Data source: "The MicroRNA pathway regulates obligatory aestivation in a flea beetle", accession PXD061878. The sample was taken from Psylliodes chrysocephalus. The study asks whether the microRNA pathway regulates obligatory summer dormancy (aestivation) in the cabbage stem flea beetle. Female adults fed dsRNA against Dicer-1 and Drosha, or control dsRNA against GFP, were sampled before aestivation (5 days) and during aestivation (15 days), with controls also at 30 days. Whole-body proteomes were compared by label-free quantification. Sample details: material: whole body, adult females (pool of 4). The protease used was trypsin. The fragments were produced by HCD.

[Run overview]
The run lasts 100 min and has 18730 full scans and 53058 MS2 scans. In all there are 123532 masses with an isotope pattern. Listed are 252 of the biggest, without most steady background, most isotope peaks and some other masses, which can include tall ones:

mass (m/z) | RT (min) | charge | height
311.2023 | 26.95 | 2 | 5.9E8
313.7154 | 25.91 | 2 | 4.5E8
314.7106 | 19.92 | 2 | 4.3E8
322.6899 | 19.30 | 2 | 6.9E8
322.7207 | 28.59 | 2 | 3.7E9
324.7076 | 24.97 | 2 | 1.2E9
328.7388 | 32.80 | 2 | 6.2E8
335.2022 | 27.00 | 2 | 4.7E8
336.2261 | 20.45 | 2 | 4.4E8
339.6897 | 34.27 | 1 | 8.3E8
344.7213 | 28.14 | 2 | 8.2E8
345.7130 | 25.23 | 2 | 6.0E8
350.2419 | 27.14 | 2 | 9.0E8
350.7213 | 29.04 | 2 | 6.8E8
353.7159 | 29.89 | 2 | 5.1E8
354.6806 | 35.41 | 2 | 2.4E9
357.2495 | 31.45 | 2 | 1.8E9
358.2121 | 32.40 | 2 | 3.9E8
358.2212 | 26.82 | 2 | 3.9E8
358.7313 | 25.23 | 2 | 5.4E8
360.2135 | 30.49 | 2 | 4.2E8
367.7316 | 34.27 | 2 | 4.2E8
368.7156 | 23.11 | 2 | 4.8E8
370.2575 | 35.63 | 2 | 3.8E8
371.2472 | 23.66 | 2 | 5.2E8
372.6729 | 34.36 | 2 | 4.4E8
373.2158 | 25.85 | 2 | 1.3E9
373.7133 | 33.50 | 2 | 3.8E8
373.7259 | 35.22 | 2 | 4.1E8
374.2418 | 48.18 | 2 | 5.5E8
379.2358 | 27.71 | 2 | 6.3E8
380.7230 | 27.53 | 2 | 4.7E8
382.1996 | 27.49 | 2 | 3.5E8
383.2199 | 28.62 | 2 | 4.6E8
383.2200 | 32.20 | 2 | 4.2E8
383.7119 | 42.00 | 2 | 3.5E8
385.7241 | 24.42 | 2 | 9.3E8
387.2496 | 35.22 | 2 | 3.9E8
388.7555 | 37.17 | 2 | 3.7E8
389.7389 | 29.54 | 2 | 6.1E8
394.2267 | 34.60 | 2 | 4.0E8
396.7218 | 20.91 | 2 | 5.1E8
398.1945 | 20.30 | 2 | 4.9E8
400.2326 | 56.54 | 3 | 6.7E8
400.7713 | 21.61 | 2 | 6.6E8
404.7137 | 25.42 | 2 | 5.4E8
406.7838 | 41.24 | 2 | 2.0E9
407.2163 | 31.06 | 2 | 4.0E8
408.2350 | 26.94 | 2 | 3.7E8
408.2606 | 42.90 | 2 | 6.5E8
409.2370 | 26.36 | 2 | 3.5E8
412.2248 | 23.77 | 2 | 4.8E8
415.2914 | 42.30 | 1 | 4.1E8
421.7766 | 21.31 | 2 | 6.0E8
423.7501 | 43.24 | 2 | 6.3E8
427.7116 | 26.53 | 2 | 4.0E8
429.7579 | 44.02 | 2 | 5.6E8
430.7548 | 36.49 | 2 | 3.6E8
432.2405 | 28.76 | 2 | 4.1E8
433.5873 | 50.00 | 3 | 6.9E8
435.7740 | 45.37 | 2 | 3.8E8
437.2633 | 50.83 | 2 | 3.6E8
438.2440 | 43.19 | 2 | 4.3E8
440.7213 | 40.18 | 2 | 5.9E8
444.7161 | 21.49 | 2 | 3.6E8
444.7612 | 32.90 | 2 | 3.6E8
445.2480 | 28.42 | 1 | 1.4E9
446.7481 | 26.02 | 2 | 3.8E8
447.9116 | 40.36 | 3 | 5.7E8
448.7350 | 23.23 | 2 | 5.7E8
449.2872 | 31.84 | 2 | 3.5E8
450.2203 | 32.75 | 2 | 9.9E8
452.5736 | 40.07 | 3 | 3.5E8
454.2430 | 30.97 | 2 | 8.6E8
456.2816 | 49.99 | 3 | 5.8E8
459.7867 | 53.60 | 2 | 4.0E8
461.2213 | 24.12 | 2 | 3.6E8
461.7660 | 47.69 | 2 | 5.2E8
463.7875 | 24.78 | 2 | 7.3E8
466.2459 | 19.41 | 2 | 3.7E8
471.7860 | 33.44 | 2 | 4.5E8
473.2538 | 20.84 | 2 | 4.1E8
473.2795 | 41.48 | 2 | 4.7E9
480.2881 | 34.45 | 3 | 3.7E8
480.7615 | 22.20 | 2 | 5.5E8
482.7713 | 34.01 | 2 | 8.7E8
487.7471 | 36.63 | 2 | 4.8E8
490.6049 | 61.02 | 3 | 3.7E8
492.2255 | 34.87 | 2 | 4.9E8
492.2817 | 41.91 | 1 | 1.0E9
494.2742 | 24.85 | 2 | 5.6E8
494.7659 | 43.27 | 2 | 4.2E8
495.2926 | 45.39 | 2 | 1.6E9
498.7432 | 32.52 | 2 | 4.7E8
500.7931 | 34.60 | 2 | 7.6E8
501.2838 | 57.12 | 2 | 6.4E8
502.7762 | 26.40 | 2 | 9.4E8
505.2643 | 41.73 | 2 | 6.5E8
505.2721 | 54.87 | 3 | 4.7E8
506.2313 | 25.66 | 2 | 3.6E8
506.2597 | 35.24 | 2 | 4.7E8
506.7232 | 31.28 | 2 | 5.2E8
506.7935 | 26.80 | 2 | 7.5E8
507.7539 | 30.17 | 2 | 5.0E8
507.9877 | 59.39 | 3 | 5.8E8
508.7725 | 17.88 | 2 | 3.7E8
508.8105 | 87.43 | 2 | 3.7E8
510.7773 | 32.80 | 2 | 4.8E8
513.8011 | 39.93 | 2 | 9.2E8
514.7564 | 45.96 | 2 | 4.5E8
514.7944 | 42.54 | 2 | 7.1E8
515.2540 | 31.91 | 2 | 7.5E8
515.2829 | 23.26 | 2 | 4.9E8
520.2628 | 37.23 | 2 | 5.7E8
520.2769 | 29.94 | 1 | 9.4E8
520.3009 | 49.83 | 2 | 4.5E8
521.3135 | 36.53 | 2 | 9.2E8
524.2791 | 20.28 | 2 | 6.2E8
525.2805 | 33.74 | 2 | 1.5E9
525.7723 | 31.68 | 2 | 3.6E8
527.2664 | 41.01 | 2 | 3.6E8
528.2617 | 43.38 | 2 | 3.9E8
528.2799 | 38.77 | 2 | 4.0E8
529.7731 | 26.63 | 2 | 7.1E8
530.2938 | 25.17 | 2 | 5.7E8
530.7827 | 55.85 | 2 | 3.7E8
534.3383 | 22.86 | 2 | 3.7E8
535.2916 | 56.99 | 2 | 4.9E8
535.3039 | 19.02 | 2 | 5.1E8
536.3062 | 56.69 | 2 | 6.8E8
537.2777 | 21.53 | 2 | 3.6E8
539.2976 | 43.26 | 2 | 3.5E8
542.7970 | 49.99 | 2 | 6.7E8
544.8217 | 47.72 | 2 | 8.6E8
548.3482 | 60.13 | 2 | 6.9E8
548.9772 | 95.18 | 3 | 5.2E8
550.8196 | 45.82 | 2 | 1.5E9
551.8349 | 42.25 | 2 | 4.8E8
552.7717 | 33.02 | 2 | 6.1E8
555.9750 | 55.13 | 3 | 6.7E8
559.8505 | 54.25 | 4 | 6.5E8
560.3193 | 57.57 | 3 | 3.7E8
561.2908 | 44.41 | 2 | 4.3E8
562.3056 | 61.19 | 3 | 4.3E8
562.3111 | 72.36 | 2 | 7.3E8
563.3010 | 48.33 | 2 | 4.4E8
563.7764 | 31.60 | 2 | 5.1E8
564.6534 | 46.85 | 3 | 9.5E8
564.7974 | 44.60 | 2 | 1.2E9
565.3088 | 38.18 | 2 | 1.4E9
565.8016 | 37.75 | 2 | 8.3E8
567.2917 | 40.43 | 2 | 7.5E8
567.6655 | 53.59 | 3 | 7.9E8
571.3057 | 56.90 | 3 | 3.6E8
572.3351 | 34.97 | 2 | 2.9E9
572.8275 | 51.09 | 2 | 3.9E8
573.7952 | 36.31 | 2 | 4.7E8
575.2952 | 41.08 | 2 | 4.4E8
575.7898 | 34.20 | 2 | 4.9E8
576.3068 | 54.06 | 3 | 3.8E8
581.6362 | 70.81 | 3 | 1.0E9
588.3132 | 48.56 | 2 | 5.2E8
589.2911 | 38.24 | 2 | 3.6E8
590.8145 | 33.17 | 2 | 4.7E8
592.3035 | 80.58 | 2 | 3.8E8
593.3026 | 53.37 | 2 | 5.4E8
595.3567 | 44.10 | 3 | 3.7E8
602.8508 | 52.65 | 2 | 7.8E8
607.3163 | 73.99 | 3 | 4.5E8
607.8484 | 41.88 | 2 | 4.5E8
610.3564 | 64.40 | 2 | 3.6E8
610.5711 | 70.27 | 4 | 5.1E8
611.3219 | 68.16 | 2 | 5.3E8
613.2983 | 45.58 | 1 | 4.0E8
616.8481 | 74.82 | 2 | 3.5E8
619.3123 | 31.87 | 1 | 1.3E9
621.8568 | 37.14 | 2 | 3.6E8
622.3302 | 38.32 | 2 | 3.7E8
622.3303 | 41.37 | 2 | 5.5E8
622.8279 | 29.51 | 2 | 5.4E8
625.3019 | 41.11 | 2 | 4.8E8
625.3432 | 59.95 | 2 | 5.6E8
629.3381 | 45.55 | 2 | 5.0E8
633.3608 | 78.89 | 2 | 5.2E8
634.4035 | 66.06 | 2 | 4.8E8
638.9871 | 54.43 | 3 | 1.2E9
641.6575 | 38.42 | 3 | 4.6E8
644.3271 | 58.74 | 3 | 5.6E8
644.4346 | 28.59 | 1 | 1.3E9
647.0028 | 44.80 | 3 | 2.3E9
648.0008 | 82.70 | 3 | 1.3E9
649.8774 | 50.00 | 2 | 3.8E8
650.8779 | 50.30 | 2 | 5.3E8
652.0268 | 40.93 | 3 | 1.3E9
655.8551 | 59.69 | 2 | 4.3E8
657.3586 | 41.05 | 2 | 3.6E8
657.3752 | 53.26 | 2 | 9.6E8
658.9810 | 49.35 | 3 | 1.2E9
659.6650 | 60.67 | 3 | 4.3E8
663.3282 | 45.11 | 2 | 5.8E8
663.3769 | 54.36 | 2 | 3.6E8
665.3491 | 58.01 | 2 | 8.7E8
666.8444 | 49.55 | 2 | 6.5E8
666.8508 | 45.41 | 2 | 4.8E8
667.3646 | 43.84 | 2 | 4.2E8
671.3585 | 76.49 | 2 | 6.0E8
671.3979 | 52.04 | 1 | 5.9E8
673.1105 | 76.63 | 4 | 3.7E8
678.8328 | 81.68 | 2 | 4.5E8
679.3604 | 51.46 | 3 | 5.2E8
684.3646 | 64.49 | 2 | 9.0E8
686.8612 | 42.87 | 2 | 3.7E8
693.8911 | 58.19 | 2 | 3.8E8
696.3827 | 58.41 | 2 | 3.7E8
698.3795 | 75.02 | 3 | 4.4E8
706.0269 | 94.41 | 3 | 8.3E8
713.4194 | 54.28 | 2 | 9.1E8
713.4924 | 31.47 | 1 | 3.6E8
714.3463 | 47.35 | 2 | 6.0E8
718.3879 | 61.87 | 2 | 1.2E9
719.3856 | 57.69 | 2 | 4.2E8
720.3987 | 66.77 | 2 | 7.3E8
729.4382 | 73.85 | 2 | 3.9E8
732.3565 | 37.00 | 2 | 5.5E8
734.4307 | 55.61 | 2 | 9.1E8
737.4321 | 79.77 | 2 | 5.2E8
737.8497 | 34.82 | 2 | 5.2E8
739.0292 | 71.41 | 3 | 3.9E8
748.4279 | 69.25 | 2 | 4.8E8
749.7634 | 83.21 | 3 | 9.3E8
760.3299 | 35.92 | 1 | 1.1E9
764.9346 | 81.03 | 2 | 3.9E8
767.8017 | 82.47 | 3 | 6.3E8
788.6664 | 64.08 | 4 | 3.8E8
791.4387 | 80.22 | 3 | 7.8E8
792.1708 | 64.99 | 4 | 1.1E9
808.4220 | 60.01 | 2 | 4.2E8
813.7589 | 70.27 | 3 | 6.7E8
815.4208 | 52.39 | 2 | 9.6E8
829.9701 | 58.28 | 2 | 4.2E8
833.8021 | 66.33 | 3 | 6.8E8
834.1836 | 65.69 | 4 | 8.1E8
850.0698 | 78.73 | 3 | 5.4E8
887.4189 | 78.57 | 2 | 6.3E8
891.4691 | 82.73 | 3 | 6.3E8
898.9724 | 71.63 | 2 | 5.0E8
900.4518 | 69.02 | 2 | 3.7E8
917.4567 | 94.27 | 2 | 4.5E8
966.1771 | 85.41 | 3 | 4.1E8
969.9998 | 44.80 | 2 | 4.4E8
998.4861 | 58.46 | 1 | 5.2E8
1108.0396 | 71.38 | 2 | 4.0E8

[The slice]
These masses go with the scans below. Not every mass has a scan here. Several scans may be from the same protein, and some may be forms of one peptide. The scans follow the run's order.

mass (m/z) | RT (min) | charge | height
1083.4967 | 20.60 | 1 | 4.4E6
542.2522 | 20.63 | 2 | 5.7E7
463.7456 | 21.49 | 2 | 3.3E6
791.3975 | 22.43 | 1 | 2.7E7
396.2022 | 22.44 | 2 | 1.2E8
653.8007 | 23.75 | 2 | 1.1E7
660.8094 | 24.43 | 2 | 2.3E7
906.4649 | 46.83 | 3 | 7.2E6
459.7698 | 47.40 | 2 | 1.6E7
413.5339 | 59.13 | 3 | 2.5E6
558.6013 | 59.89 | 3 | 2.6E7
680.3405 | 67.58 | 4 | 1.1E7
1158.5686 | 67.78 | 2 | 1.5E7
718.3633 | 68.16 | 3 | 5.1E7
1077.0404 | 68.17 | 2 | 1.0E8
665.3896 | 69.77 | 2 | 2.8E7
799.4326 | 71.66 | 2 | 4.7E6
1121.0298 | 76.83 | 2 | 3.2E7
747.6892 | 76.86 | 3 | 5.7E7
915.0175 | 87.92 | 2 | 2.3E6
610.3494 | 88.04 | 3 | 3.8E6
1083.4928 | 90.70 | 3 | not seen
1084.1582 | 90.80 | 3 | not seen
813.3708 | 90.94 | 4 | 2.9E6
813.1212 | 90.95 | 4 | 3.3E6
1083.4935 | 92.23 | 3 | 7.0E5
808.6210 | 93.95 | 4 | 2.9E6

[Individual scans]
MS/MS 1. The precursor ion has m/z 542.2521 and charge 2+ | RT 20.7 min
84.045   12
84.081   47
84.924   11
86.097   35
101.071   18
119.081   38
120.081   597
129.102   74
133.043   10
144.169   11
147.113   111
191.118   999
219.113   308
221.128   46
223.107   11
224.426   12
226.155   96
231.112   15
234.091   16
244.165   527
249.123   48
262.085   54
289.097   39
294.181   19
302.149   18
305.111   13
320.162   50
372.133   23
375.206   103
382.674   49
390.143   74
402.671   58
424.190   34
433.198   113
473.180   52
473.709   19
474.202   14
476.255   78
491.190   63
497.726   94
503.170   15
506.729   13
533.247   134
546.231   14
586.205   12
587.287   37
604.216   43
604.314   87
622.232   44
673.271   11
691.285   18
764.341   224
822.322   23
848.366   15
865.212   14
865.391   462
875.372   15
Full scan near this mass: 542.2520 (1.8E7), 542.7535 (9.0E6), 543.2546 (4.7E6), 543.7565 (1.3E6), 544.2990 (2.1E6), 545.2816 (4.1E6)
Best hit: AFTC[+57.0215]QTMPK
ID confidence: 99%
Fragment matches: y1 at 147.113, y2 at 244.165, y3 at 375.206, y4 at 476.255, y5 at 604.314, y6 at 764.341, y6^2+ at 382.674, y7 at 865.391, y7^2+ at 433.198, y8^2+ at 506.729, b2 at 219.113, b3 at 320.162, y1-H2O at 129.102, y2-H2O at 226.155, y5-NH3 at 587.287, y7-NH3 at 848.366, y7-H2O^2+ at 424.190, y8-H2O^2+ at 497.726, b3-H2O at 302.149, b6-H2O at 691.285, b7-H2O at 822.322, a2 at 191.118, prec-H2O^2+ at 533.247, int(FT-CO) at 221.128, int(FT-H2O) at 231.112, int(TC[+57.0215]-CO) at 234.091, int(FT) at 249.123, int(TC[+57.0215]) at 262.085, int(C[+57.0215]Q) at 289.097, int(TC[+57.0215]Q-H2O) at 372.133, int(TC[+57.0215]Q) at 390.143, int(TC[+57.0215]QT) at 491.190, imm(Q-NH3) at 84.045, imm(K-NH3) at 84.081, imm(Q) at 101.071, imm(F) at 120.081, imm(C(cam)) at 133.043

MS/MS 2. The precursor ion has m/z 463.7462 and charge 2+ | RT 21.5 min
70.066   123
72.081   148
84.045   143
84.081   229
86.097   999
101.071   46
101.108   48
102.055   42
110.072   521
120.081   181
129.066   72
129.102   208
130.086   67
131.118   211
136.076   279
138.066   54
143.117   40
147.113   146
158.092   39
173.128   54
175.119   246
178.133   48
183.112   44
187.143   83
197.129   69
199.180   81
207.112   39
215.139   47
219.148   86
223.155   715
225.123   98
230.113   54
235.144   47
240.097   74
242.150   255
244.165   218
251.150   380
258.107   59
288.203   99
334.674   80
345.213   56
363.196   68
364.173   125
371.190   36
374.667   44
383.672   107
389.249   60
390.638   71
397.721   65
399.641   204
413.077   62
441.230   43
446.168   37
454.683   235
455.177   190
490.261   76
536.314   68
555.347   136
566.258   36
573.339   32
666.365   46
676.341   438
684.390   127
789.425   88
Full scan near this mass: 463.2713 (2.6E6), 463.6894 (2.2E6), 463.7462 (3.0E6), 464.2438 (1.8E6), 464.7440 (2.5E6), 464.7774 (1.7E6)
Best hit: HIWISDR
ID confidence: 55%
Competing matches: HIWQNTK (5%)
More than one peptide fits the precursor and some of the fragments.
Fragment matches (first sequence): y1 at 175.119, y4 at 490.261, y5 at 676.341, y6 at 789.425, b2 at 251.150, y1-NH3 at 158.092, a2 at 223.155, imm(L/I) at 86.097, imm(H) at 110.072

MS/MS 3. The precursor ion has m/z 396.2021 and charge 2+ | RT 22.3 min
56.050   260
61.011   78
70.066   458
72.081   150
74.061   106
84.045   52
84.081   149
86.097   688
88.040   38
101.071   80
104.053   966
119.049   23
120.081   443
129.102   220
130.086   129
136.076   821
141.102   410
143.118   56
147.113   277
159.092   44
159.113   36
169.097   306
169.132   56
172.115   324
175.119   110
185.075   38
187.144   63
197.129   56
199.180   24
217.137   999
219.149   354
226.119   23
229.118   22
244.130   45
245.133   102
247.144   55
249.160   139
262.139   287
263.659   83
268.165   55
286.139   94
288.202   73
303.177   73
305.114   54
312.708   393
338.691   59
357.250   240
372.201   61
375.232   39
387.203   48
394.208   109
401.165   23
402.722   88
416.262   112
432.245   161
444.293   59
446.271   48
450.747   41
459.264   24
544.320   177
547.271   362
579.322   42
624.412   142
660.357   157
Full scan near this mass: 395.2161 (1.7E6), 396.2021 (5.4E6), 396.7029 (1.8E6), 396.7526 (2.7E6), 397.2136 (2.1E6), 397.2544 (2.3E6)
Best hit: MLDGIDK
ID confidence: 98%
Fragment matches: y1 at 147.113, y2 at 262.139, y4 at 432.245, y5 at 547.271, y6 at 660.357, b2 at 245.133, y1-H2O at 129.102, y1-NH3 at 130.086, y2-H2O at 244.130, a2 at 217.137, int(LDG) at 286.139, int(DGID) at 401.165, imm(K-NH3) at 84.081, imm(L/I) at 86.097, imm(D) at 88.040, imm(M) at 104.053

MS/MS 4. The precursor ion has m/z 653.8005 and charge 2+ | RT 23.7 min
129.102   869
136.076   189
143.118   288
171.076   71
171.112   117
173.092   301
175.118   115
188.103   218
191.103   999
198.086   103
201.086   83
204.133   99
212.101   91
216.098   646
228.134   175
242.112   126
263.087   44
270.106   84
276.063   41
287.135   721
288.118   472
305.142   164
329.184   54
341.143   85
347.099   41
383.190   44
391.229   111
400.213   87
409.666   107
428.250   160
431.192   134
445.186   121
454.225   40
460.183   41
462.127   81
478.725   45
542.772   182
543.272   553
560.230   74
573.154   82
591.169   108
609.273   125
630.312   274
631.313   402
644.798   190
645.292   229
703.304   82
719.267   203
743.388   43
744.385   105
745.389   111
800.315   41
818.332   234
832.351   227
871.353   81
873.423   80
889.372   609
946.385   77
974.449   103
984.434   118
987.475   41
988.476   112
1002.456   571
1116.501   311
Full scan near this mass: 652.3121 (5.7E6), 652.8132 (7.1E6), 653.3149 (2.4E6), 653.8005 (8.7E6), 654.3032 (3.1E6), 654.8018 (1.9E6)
Best hit: GLKEDC[+57.0215]DALNTA
ID confidence: 99%
Fragment matches: y2 at 191.103, y3 at 305.142, b2 at 171.112, b4 at 428.250, b5 at 543.272, b6 at 703.304, b7 at 818.332, b7^2+ at 409.666, b8 at 889.372, b8^2+ at 445.186, b9 at 1002.456, b10 at 1116.501, b11^2+ at 609.273, y2-H2O at 173.092, y3-H2O at 287.135, y3-NH3 at 288.118, y4-H2O at 400.213, y10-NH3^2+ at 560.230, b7-H2O at 800.315, b8-H2O at 871.353, b9-H2O at 984.434, a2 at 143.118, prec-H2O^2+ at 644.798, prec-NH3^2+ at 645.292, int(NT-CO) at 188.103, int(NT-H2O) at 198.086, int(NT) at 216.098, int(LN) at 228.134, int(DC[+57.0215]) at 276.063, int(C[+57.0215]DA) at 347.099, int(C[+57.0215]DAL) at 460.183, int(DC[+57.0215]DA) at 462.127

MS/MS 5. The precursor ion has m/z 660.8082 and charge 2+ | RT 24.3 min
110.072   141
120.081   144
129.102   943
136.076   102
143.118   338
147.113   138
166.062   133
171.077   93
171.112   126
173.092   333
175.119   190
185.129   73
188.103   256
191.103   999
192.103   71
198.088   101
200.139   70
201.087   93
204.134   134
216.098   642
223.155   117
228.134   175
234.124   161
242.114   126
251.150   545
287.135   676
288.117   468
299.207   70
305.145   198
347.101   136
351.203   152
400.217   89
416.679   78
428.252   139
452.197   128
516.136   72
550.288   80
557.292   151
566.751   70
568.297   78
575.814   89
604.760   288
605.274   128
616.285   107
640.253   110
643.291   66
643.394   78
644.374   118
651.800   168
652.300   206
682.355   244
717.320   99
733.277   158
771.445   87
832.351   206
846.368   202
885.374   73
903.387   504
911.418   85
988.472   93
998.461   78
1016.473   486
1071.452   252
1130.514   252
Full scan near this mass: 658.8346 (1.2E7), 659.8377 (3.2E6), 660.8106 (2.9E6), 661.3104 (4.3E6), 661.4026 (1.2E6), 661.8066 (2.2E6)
Best hit: none found

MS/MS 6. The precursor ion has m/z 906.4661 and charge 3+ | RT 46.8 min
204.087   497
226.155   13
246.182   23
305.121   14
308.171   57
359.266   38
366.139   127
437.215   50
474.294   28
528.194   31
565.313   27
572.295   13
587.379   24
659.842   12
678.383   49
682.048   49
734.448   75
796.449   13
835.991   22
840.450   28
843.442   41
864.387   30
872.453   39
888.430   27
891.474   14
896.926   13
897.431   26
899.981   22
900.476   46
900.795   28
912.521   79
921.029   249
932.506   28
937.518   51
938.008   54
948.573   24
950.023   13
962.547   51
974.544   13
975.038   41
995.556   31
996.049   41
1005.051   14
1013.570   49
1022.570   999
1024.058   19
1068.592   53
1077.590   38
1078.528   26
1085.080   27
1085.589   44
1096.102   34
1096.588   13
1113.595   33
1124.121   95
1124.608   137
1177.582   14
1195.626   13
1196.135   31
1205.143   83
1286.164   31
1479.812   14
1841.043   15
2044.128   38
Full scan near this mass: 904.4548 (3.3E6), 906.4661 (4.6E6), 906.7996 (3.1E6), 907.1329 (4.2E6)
Best hit: AVHEKLNTTIFLDLVK, glycosylated (about 876 Da of glycan, composition uncertain)
ID confidence: 90%
Fragment matches: y2 at 246.182, y3 at 359.266, y4 at 474.294, y5 at 587.379, y6 at 734.448, y8 at 948.573, y14^2+ at 835.991, b3 at 308.171, b4 at 437.215, b5 at 565.313, b6 at 678.383, oxonium HexNAc at 204.087, oxonium HexHexNAc at 366.139, oxonium Hex2HexNAc at 528.194, Y1^3+ at 682.048, Y0^2+ at 921.029, Y1^2+ at 1022.570, Y2^2+ at 1124.121, Y3^2+ at 1205.143, Y4^2+ at 1286.164, Y0 at 1841.043, Y1 at 2044.128

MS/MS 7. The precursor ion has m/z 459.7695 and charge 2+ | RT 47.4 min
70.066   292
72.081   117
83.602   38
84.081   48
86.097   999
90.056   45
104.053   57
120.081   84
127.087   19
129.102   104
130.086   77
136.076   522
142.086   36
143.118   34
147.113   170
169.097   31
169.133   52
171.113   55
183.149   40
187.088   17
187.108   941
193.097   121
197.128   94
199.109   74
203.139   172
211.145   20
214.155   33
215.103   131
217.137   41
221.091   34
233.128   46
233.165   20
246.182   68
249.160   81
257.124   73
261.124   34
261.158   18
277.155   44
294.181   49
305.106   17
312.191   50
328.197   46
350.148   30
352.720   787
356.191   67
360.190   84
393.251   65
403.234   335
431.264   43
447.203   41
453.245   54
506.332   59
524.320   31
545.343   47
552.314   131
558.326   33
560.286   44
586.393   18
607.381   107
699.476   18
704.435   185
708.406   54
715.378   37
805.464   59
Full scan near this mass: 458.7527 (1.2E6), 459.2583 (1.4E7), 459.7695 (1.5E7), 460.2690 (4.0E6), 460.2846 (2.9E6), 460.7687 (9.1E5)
Best hit: DVPTIFVK
ID confidence: 95%
Fragment matches: y1 at 147.113, y2 at 246.182, y3 at 393.251, y4 at 506.332, y5 at 607.381, y6 at 704.435, y6^2+ at 352.720, b2 at 215.103, y1-H2O at 129.102, y1-NH3 at 130.086, a2 at 187.108, int(VP-CO) at 169.133, int(PT-CO) at 171.113, int(VP) at 197.128, int(PT) at 199.109, int(IF-CO) at 233.165, int(IF) at 261.158, int(PTI-H2O) at 294.181, int(PTI) at 312.191, int(PTIFV) at 558.326, imm(P) at 70.066, imm(V) at 72.081, imm(K-NH3) at 84.081, imm(L/I) at 86.097, imm(F) at 120.081

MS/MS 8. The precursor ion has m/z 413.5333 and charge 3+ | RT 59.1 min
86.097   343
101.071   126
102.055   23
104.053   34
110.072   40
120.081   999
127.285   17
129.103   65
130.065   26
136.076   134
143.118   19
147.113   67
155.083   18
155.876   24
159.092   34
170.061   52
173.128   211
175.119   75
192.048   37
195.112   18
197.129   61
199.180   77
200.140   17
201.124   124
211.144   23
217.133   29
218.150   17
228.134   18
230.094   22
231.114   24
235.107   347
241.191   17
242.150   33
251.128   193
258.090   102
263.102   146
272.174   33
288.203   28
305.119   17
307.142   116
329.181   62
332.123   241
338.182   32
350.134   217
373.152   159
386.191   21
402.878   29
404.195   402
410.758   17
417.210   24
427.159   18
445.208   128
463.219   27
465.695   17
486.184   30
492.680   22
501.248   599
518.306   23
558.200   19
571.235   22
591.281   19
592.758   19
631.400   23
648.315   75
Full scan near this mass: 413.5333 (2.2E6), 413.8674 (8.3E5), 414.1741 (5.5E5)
Best hit: DFSLQFPPC[+57.0215]K
ID confidence: 99%
Fragment matches: y1 at 147.113, y2 at 307.142, y3 at 404.195, y4 at 501.248, y4^2+ at 251.128, y5 at 648.315, b2 at 263.102, b3 at 350.134, b4 at 463.219, b5 at 591.281, y1-H2O at 129.103, b3-H2O at 332.123, b4-H2O at 445.208, a2 at 235.107, int(SL-CO) at 173.128, int(PP) at 195.112, int(SL) at 201.124, int(PC[+57.0215]-CO) at 230.094, int(LQ) at 242.150, int(PC[+57.0215]) at 258.090, int(SLQ) at 329.181, imm(L/I) at 86.097, imm(Q) at 101.071, imm(F) at 120.081

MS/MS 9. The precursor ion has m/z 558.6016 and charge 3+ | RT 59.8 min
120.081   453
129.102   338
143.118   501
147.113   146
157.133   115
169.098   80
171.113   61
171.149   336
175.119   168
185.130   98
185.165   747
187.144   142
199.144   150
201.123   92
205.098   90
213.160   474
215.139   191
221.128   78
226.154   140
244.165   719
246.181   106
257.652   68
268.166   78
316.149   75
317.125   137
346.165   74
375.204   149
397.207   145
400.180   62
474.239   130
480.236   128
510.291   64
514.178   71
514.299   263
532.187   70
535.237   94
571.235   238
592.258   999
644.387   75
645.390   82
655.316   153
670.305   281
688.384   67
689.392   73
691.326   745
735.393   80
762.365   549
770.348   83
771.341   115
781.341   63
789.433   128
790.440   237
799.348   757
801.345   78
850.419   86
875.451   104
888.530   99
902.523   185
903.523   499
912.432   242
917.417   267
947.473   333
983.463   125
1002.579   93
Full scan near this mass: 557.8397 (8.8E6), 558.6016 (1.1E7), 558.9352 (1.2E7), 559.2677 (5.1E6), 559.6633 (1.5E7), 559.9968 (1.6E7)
Best hit: C[+39.9949]MKPAVELAVGC[+57.0215]MPK
ID confidence: 70%
Fragment matches: y1 at 147.113, y2 at 244.165, y3 at 375.204, y4 at 535.237, y5 at 592.258, y6 at 691.326, y6^2+ at 346.165, y7 at 762.365, y8 at 875.451, b5 at 571.235, b6 at 670.305, b7 at 799.348, b7^2+ at 400.180, b8 at 912.432, b9 at 983.463, y1-H2O at 129.102, y2-H2O at 226.154, b7-H2O at 781.341, int(PAV) at 268.166, int(PAVE) at 397.207, int(PAVEL) at 510.291

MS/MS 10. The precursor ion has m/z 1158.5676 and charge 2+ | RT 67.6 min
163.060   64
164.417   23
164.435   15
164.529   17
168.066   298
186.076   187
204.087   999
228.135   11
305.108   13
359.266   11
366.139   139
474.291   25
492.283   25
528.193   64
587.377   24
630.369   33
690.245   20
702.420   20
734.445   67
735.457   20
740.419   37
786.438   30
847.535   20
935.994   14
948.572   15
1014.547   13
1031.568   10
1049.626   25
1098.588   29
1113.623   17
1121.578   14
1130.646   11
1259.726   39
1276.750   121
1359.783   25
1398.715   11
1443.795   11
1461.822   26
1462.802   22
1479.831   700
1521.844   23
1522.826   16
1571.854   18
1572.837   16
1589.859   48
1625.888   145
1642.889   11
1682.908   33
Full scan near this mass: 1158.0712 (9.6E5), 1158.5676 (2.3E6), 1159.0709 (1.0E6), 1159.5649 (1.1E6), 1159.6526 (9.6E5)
Best hit: LN[+1038.3751]TTIFLDLVK with an M+1 precursor
ID confidence: 90%
Fragment matches: y3 at 359.266, y4 at 474.291, y5 at 587.377, y6 at 734.445, y7 at 847.535, y8 at 948.572, y9 at 1049.626, b2 at 228.135, b9 at 1031.568, b10 at 1130.646, b7-NH3 at 786.438, b9-NH3 at 1014.547, b10-NH3 at 1113.623, oxonium HexNAc-2H2O at 168.066, oxonium HexNAc-H2O at 186.076, oxonium HexNAc at 204.087, oxonium HexHexNAc at 366.139, oxonium Hex2HexNAc at 528.193, Y1^2+ at 740.419, Y0 at 1276.750, Y1 at 1479.831, Y1+Fuc at 1625.888, Y2 at 1682.908

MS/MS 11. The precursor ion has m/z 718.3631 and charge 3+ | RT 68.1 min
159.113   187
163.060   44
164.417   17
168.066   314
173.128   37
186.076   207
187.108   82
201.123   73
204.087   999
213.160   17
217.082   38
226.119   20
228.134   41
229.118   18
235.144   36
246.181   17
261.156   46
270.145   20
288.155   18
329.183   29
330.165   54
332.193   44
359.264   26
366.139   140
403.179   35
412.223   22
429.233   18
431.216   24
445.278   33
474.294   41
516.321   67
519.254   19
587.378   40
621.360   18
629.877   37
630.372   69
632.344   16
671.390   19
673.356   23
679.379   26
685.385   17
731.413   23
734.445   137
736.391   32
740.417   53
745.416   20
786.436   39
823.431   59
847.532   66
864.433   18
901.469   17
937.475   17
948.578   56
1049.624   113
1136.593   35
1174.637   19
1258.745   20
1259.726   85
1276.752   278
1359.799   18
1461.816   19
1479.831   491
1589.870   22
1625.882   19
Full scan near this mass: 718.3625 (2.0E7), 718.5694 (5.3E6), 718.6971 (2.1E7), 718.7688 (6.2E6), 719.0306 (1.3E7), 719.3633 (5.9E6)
Best hit: LN[+876.3223]TTIFLDLVK
ID confidence: 90%
Fragment matches: y2 at 246.181, y3 at 359.264, y4 at 474.294, y5 at 587.378, y6 at 734.445, y7 at 847.532, y8 at 948.578, y9 at 1049.624, b2 at 228.134, b3 at 329.183, b4-H2O at 412.223, b6-NH3 at 673.356, b7-NH3 at 786.436, b8-NH3 at 901.469, oxonium HexNAc-2H2O at 168.066, oxonium HexNAc-H2O at 186.076, oxonium HexNAc at 204.087, oxonium HexHexNAc at 366.139, Y1^2+ at 740.417, Y0 at 1276.752, Y1 at 1479.831, Y1+Fuc at 1625.882, int(LD-CO) at 201.123, int(LV) at 213.160, int(LD) at 229.118

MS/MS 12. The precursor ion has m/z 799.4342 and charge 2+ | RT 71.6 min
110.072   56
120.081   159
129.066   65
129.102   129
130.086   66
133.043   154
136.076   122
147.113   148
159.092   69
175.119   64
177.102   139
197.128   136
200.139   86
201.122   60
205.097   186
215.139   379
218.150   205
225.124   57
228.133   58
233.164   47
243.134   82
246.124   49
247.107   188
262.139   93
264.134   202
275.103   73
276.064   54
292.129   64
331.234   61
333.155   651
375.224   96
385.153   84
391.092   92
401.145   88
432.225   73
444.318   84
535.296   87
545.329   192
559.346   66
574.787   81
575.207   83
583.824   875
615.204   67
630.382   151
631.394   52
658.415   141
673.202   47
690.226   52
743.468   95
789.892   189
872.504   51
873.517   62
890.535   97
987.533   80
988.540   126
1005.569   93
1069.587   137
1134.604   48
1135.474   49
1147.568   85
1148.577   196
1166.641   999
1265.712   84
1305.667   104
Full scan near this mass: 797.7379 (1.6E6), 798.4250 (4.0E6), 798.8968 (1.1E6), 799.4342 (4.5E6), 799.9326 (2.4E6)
Best hit: GFQVPPAELEELIR
ID confidence: 90%
Fragment matches: y1 at 175.119, y9 at 1069.587, y9^2+ at 535.296, y10 at 1166.641, y10^2+ at 583.824, y11 at 1265.712, b2 at 205.097, b3 at 333.155, b4 at 432.225, a2 at 177.102, imm(F) at 120.081
Likely co-fragmented peptide: QYGNEDFLADLIAK (2+), giving y1 at 147.113, y2 at 218.150, b2 at 292.129, y3 at 331.234, y4 at 444.318, y5 at 559.346, y6 at 630.382, y7 at 743.468, y8 at 890.535, y10 at 1134.604, y12 at 1305.667

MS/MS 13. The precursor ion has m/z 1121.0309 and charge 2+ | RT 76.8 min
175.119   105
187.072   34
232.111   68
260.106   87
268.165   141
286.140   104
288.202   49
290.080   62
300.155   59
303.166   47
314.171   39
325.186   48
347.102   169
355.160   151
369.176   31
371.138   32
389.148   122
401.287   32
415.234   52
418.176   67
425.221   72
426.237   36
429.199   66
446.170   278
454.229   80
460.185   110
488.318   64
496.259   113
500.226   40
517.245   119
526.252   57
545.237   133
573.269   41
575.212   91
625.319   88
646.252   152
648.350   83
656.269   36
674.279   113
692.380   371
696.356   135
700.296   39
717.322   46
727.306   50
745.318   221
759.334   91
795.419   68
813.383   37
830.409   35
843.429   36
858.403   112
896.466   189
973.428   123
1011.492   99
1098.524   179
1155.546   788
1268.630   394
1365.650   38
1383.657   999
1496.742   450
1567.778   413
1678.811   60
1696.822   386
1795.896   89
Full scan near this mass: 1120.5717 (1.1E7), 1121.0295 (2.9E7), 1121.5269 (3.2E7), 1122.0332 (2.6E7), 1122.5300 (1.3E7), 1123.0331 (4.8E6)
Best hit: VGEC[+57.0215]VEAIDLGSDTFC[+57.0215]SLIR
ID confidence: 99%
Fragment matches: y1 at 175.119, y2 at 288.202, y3 at 401.287, y4 at 488.318, y5 at 648.350, y6 at 795.419, y7 at 896.466, y8 at 1011.492, y9 at 1098.524, y10 at 1155.546, y11 at 1268.630, y12 at 1383.657, y13 at 1496.742, y14 at 1567.778, y15 at 1696.822, y16 at 1795.896, b3 at 286.140, b4 at 446.170, b5 at 545.237, b6 at 674.279, b7 at 745.318, b8 at 858.403, b9 at 973.428, y12-H2O at 1365.650, y15-H2O at 1678.811, b6-H2O at 656.269, b7-H2O at 727.306, a4 at 418.176, a5 at 517.245, a7 at 717.322, a8 at 830.409, int(GE) at 187.072, int(C[+57.0215]V-CO) at 232.111, int(C[+57.0215]V) at 260.106, int(EC[+57.0215]) at 290.080, int(VEA) at 300.155, int(EAI) at 314.171, int(GEC[+57.0215]) at 347.102, int(EC[+57.0215]V-H2O) at 371.138, int(EC[+57.0215]V) at 389.148, int(EAID) at 429.199, int(C[+57.0215]VEA) at 460.185

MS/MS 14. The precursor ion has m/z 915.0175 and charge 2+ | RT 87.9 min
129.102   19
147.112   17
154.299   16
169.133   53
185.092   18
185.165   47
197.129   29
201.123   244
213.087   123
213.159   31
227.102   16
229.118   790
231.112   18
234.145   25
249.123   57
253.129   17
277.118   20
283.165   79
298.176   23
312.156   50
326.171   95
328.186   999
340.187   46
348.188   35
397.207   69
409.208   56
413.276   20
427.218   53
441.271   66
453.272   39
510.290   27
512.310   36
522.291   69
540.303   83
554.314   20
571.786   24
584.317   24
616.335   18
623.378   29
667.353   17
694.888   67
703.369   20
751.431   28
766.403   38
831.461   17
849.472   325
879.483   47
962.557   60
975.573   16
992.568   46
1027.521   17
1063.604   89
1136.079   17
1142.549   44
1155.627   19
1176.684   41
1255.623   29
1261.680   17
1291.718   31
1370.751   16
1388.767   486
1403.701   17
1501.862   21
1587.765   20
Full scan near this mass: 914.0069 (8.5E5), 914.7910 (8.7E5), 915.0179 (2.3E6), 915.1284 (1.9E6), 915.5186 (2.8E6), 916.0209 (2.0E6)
Best hit: none found

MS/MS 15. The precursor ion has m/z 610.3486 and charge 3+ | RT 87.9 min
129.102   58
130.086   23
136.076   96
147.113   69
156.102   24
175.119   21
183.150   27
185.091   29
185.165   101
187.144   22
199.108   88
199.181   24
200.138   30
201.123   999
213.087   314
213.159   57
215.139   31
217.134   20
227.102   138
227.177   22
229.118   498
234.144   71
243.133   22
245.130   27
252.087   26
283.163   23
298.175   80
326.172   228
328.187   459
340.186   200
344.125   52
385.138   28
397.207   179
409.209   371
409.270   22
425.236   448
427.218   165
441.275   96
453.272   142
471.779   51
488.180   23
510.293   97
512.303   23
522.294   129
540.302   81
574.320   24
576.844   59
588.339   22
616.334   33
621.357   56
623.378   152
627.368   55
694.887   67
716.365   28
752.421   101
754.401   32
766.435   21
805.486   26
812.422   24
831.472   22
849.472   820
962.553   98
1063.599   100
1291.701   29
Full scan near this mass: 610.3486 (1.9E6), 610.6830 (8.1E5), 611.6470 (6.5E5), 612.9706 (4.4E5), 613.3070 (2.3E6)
Best hit: unassigned

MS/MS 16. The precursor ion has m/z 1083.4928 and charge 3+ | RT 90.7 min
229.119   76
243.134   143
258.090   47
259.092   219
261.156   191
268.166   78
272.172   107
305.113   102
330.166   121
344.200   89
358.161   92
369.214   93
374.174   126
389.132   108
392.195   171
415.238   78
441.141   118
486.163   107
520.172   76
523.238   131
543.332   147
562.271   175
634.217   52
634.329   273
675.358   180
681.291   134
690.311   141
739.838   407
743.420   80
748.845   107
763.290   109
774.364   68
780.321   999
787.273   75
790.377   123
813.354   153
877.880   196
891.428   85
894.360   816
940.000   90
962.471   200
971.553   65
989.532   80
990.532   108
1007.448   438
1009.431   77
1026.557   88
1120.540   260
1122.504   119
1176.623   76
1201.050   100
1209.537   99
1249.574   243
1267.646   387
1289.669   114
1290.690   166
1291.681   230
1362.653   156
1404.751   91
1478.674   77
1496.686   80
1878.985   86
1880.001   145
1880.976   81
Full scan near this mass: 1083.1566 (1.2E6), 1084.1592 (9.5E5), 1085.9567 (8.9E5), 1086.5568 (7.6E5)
Best hit: IVMAM[+15.9949]IDTAC[+57.0215]SSTVEEMLELLNPC[+57.0215]MMNK with an M+1 precursor
ID confidence: 98%
Fragment matches: y2 at 261.156, y3 at 392.195, y4 at 523.238, y6 at 780.321, y7 at 894.360, y8 at 1007.448, y9 at 1120.540, y10 at 1249.574, y11 at 1362.653, b3 at 344.200, b4 at 415.238, b5 at 562.271, b6 at 675.358, b7 at 790.377, b8 at 891.428, b9 at 962.471, b10 at 1122.504, b11 at 1209.537, b14 at 1496.686, y6-NH3 at 763.290, b14-H2O at 1478.674, int(ID) at 229.119, int(LE) at 243.134, int(PC[+57.0215]) at 258.090, int(EE) at 259.092, int(IDT) at 330.166, int(VEE) at 358.161, int(EML) at 374.174, int(PC[+57.0215]M) at 389.132, int(PC[+57.0215]MM) at 520.172, int(PC[+57.0215]MMN) at 634.217

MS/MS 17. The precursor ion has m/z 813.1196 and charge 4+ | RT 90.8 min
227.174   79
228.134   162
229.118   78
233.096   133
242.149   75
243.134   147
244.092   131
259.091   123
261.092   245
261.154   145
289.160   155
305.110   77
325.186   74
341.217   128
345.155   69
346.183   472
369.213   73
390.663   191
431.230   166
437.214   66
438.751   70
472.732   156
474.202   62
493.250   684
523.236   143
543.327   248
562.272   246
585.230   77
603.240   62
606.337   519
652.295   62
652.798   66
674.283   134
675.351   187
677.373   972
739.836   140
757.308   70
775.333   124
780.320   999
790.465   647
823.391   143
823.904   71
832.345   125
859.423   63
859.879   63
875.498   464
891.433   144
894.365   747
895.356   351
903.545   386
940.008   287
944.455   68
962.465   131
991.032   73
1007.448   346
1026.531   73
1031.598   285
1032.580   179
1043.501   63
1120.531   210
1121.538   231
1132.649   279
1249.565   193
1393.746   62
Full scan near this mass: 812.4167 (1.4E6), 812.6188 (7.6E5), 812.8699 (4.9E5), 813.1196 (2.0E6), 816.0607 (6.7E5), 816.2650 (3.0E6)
Best hit: IVM[+15.9949]AMIDTAC[+57.0215]SSTVEEMLELLNPC[+57.0215]MMNK with an M+2 precursor
ID confidence: 80%
Competing matches: IVMAM[+15.9949]IDTAC[+57.0215]SSTVEEMLELLNPC[+57.0215]MMNK with an M+2 precursor (10%)
The site of the modification is ambiguous.
Fragment matches (first sequence): y2 at 261.154, y4 at 523.236, y6 at 780.320, y6^2+ at 390.663, y7 at 894.365, y8 at 1007.448, y9 at 1120.531, y10 at 1249.565, b4 at 431.230, b5 at 562.272, b6 at 675.351, b8 at 891.433, b9 at 962.465, b9-H2O at 944.455, int(LNP) at 325.186, int(LLN) at 341.217, y9 iso1 at 1121.538

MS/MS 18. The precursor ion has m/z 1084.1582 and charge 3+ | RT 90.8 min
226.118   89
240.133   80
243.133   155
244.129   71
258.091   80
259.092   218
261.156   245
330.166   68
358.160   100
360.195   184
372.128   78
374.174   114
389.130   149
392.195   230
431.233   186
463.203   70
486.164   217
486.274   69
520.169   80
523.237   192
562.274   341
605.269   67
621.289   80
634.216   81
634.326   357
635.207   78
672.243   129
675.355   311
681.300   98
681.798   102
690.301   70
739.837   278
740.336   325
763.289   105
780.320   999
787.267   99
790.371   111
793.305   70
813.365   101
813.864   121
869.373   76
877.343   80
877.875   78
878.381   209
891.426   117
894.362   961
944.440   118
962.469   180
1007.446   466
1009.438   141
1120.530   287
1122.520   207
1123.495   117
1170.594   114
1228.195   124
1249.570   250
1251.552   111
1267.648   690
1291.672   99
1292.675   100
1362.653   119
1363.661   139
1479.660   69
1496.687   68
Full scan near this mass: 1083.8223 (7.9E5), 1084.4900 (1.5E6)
Best hit: IVM[+15.9949]AMIDTAC[+57.0215]SSTVEEMLELLNPC[+57.0215]MMNK with an M+3 precursor
ID confidence: 99%
Fragment matches: y2 at 261.156, y3 at 392.195, y4 at 523.237, y6 at 780.320, y7 at 894.362, y8 at 1007.446, y9 at 1120.530, y10 at 1249.570, y11 at 1362.653, b3 at 360.195, b4 at 431.233, b5 at 562.274, b6 at 675.355, b8 at 891.426, b9 at 962.469, b14 at 1496.687, y2-NH3 at 244.129, y6-NH3 at 763.289, y7-NH3 at 877.343, int(LE) at 243.133, int(PC[+57.0215]) at 258.091, int(EE) at 259.092, int(IDT) at 330.166, int(VEE) at 358.160, int(EML) at 374.174, int(PC[+57.0215]M) at 389.130, int(M[+15.9949]AMI) at 463.203, int(PC[+57.0215]MM) at 520.169, int(PC[+57.0215]MMN) at 634.216, y11 iso1 at 1363.661

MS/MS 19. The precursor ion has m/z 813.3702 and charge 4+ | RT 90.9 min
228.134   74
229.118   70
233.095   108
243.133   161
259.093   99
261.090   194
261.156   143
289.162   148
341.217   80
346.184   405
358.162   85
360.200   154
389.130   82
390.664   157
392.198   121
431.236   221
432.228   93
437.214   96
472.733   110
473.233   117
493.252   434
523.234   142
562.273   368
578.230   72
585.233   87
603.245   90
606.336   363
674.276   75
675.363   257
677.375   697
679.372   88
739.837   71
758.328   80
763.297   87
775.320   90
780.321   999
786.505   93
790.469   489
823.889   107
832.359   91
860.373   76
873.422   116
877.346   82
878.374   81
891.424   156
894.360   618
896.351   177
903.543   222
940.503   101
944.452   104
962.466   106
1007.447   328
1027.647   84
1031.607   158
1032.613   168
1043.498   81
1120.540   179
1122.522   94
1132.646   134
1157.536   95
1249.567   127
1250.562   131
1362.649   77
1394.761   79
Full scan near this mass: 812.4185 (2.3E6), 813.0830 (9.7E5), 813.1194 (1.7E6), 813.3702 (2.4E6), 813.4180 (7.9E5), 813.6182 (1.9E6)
Best hit: IVM[+15.9949]AMIDTAC[+57.0215]SSTVEEMLELLNPC[+57.0215]MMNK with an M+3 precursor
ID confidence: 95%
Competing matches: IVMAM[+15.9949]IDTAC[+57.0215]SSTVEEMLELLNPC[+57.0215]MMNK with an M+3 precursor (5%)
The site of the modification is ambiguous.
Fragment matches (first sequence): y2 at 261.156, y3 at 392.198, y4 at 523.234, y6 at 780.321, y6^2+ at 390.664, y7 at 894.360, y8 at 1007.447, y9 at 1120.540, y10 at 1249.567, y11 at 1362.649, b3 at 360.200, b4 at 431.236, b5 at 562.273, b6 at 675.363, b8 at 891.424, b9 at 962.466, y6-NH3 at 763.297, y7-NH3 at 877.346, b8-H2O at 873.422, b9-H2O at 944.452, int(LN) at 228.134, int(ID) at 229.118, int(EM-CO) at 233.095, int(LE) at 243.133, int(EE) at 259.093, int(EM) at 261.090, int(LLN) at 341.217, int(VEE) at 358.162, int(PC[+57.0215]M) at 389.130, y10 iso1 at 1250.562

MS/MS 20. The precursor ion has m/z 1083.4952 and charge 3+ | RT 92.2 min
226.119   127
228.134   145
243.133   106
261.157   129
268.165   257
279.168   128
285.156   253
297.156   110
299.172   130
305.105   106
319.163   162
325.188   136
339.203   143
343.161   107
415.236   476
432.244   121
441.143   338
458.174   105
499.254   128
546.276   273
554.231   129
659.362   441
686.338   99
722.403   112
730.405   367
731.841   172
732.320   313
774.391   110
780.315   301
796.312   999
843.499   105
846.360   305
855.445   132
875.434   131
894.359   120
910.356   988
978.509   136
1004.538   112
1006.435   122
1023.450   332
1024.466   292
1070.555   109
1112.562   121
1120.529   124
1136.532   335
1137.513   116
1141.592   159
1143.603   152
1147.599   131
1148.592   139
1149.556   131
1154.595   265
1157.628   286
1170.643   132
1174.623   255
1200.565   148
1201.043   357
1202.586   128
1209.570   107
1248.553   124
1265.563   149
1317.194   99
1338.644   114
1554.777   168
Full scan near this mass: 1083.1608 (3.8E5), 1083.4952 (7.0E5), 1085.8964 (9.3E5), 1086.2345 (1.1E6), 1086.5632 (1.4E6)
Best hit: IVMAMIDTAC[+57.0215]SSTVEEMLELLNPC[+57.0215]MM[+15.9949]NK with an M+1 precursor
ID confidence: 45%
Competing matches: IVMAMIDTAC[+57.0215]SSTVEEMLELLNPC[+57.0215]M[+15.9949]MNK with an M+1 precursor (45%)
The site of the modification is ambiguous.
Fragment matches (first sequence): y2 at 261.157, y6 at 796.312, y7 at 910.356, y8 at 1023.450, y9 at 1136.532, y10 at 1265.563, b4 at 415.236, b5 at 546.276, b6 at 659.362, b7 at 774.391, b8 at 875.434, y6-CH4SO at 732.320, y7-CH4SO at 846.360, y10-NH3 at 1248.553, int(LNP) at 325.188

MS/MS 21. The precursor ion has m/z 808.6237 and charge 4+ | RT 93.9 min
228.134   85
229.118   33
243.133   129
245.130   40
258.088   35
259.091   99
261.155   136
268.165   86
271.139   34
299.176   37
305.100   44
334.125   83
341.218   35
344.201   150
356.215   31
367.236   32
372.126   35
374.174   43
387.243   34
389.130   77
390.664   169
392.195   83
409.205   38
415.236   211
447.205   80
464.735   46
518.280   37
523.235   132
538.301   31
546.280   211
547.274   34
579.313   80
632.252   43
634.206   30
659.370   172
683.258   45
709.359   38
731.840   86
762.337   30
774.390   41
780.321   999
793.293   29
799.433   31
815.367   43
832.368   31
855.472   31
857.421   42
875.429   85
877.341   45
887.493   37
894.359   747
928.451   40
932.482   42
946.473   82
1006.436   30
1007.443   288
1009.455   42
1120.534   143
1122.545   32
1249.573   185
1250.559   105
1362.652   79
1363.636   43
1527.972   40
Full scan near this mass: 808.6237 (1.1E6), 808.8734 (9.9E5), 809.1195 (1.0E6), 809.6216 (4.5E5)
Best hit: IVMAMIDTAC[+57.0215]SSTVEEMLELLNPC[+57.0215]MMNK
ID confidence: 99%
Fragment matches: y2 at 261.155, y3 at 392.195, y4 at 523.235, y5 at 683.258, y6 at 780.321, y6^2+ at 390.664, y7 at 894.359, y8 at 1007.443, y9 at 1120.534, y10 at 1249.573, y11 at 1362.652, b3 at 344.201, b4 at 415.236, b5 at 546.280, b6 at 659.370, b7 at 774.390, b8 at 875.429, b9 at 946.473, y7-NH3 at 877.341, b8-H2O at 857.421, b9-H2O at 928.451, a4 at 387.243, a5 at 518.280, int(LN) at 228.134, int(ID) at 229.118, int(LE) at 243.133, int(MI) at 245.130, int(PC[+57.0215]) at 258.088, int(EE) at 259.091, int(MAM) at 334.125, int(LLN) at 341.218, int(LEL) at 356.215, int(EML) at 374.174, int(PC[+57.0215]M) at 389.130, int(MAMI) at 447.205

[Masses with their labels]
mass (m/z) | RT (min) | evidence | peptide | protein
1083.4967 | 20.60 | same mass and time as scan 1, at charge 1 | AFTC[+57.0215]QTMPK | Uncharacterized protein (A0A9P0CKX7)
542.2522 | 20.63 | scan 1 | AFTC[+57.0215]QTMPK | Uncharacterized protein (A0A9P0CKX7)
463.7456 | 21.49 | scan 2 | HIWISDR (uncertain) | Uncharacterized protein (A0A9P0GGM8), if the peptide is right
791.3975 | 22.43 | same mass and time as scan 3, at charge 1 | MLDGIDK | Uncharacterized protein (A0A9P0CKX7)
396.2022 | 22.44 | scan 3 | MLDGIDK | Uncharacterized protein (A0A9P0CKX7)
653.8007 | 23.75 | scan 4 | GLKEDC[+57.0215]DALNTA | Uncharacterized protein (A0A9P0CKX7)
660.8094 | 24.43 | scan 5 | unknown | -
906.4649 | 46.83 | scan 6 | AVHEKLNTTIFLDLVK plus an N-glycan near 876 Da; its composition is open | Uncharacterized protein (A0A9P0CKX7)
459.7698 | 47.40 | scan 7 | DVPTIFVK | Uncharacterized protein (A0A9P0GGM8)
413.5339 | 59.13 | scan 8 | DFSLQFPPC[+57.0215]K | Uncharacterized protein (A0A9P0CKX7)
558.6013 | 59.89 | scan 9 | C[+39.9949]MKPAVELAVGC[+57.0215]MPK (uncertain) | Uncharacterized protein (A0A9P0CKX7), if the peptide is right
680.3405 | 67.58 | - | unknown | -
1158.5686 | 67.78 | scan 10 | LN[+1038.3751]TTIFLDLVK with an M+1 precursor | Uncharacterized protein (A0A9P0CKX7)
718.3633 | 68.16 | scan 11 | LN[+876.3223]TTIFLDLVK | Uncharacterized protein (A0A9P0CKX7)
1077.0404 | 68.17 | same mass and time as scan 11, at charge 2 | LN[+876.3223]TTIFLDLVK | Uncharacterized protein (A0A9P0CKX7)
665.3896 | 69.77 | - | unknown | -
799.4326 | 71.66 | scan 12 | GFQVPPAELEELIR | Uncharacterized protein (A0A9P0GGM8)
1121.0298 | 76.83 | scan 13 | VGEC[+57.0215]VEAIDLGSDTFC[+57.0215]SLIR | Uncharacterized protein (A0A9P0CKX7)
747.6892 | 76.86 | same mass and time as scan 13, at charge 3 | VGEC[+57.0215]VEAIDLGSDTFC[+57.0215]SLIR | Uncharacterized protein (A0A9P0CKX7)
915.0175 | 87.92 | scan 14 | unknown | -
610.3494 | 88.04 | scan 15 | unknown | -
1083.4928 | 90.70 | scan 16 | IVMAM[+15.9949]IDTAC[+57.0215]SSTVEEMLELLNPC[+57.0215]MMNK with an M+1 precursor | Uncharacterized protein (A0A9P0CKX7)
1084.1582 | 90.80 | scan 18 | IVM[+15.9949]AMIDTAC[+57.0215]SSTVEEMLELLNPC[+57.0215]MMNK with an M+3 precursor | Uncharacterized protein (A0A9P0CKX7)
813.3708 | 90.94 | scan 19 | IVM[+15.9949]AMIDTAC[+57.0215]SSTVEEMLELLNPC[+57.0215]MMNK with an M+3 precursor (site uncertain) | Uncharacterized protein (A0A9P0CKX7)
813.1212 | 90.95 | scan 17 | IVM[+15.9949]AMIDTAC[+57.0215]SSTVEEMLELLNPC[+57.0215]MMNK with an M+2 precursor (site uncertain) | Uncharacterized protein (A0A9P0CKX7)
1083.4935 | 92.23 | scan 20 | IVMAMIDTAC[+57.0215]SSTVEEMLELLNPC[+57.0215]MM[+15.9949]NK with an M+1 precursor (site uncertain) | Uncharacterized protein (A0A9P0CKX7)
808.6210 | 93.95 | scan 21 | IVMAMIDTAC[+57.0215]SSTVEEMLELLNPC[+57.0215]MMNK | Uncharacterized protein (A0A9P0CKX7)

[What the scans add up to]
- Scans 1, 3, 4, 6, 8, 10, 11, 13, 16, 17, 18, 19, 20 and 21: 8 peptides of Uncharacterized protein (PSYICH_LOCUS2975, A0A9P0CKX7). These scans cover residues 37-52, 75-94, 126-163, 180-188 and 213-231 of its 231 residues. Scan 9 may belong here too.
- Scans 7 and 12: 2 peptides of Uncharacterized protein (PSYICH_LOCUS9438, A0A9P0GGM8). These scans cover residues 173-180 and 488-501 of its 586 residues. Scan 2 may belong here too.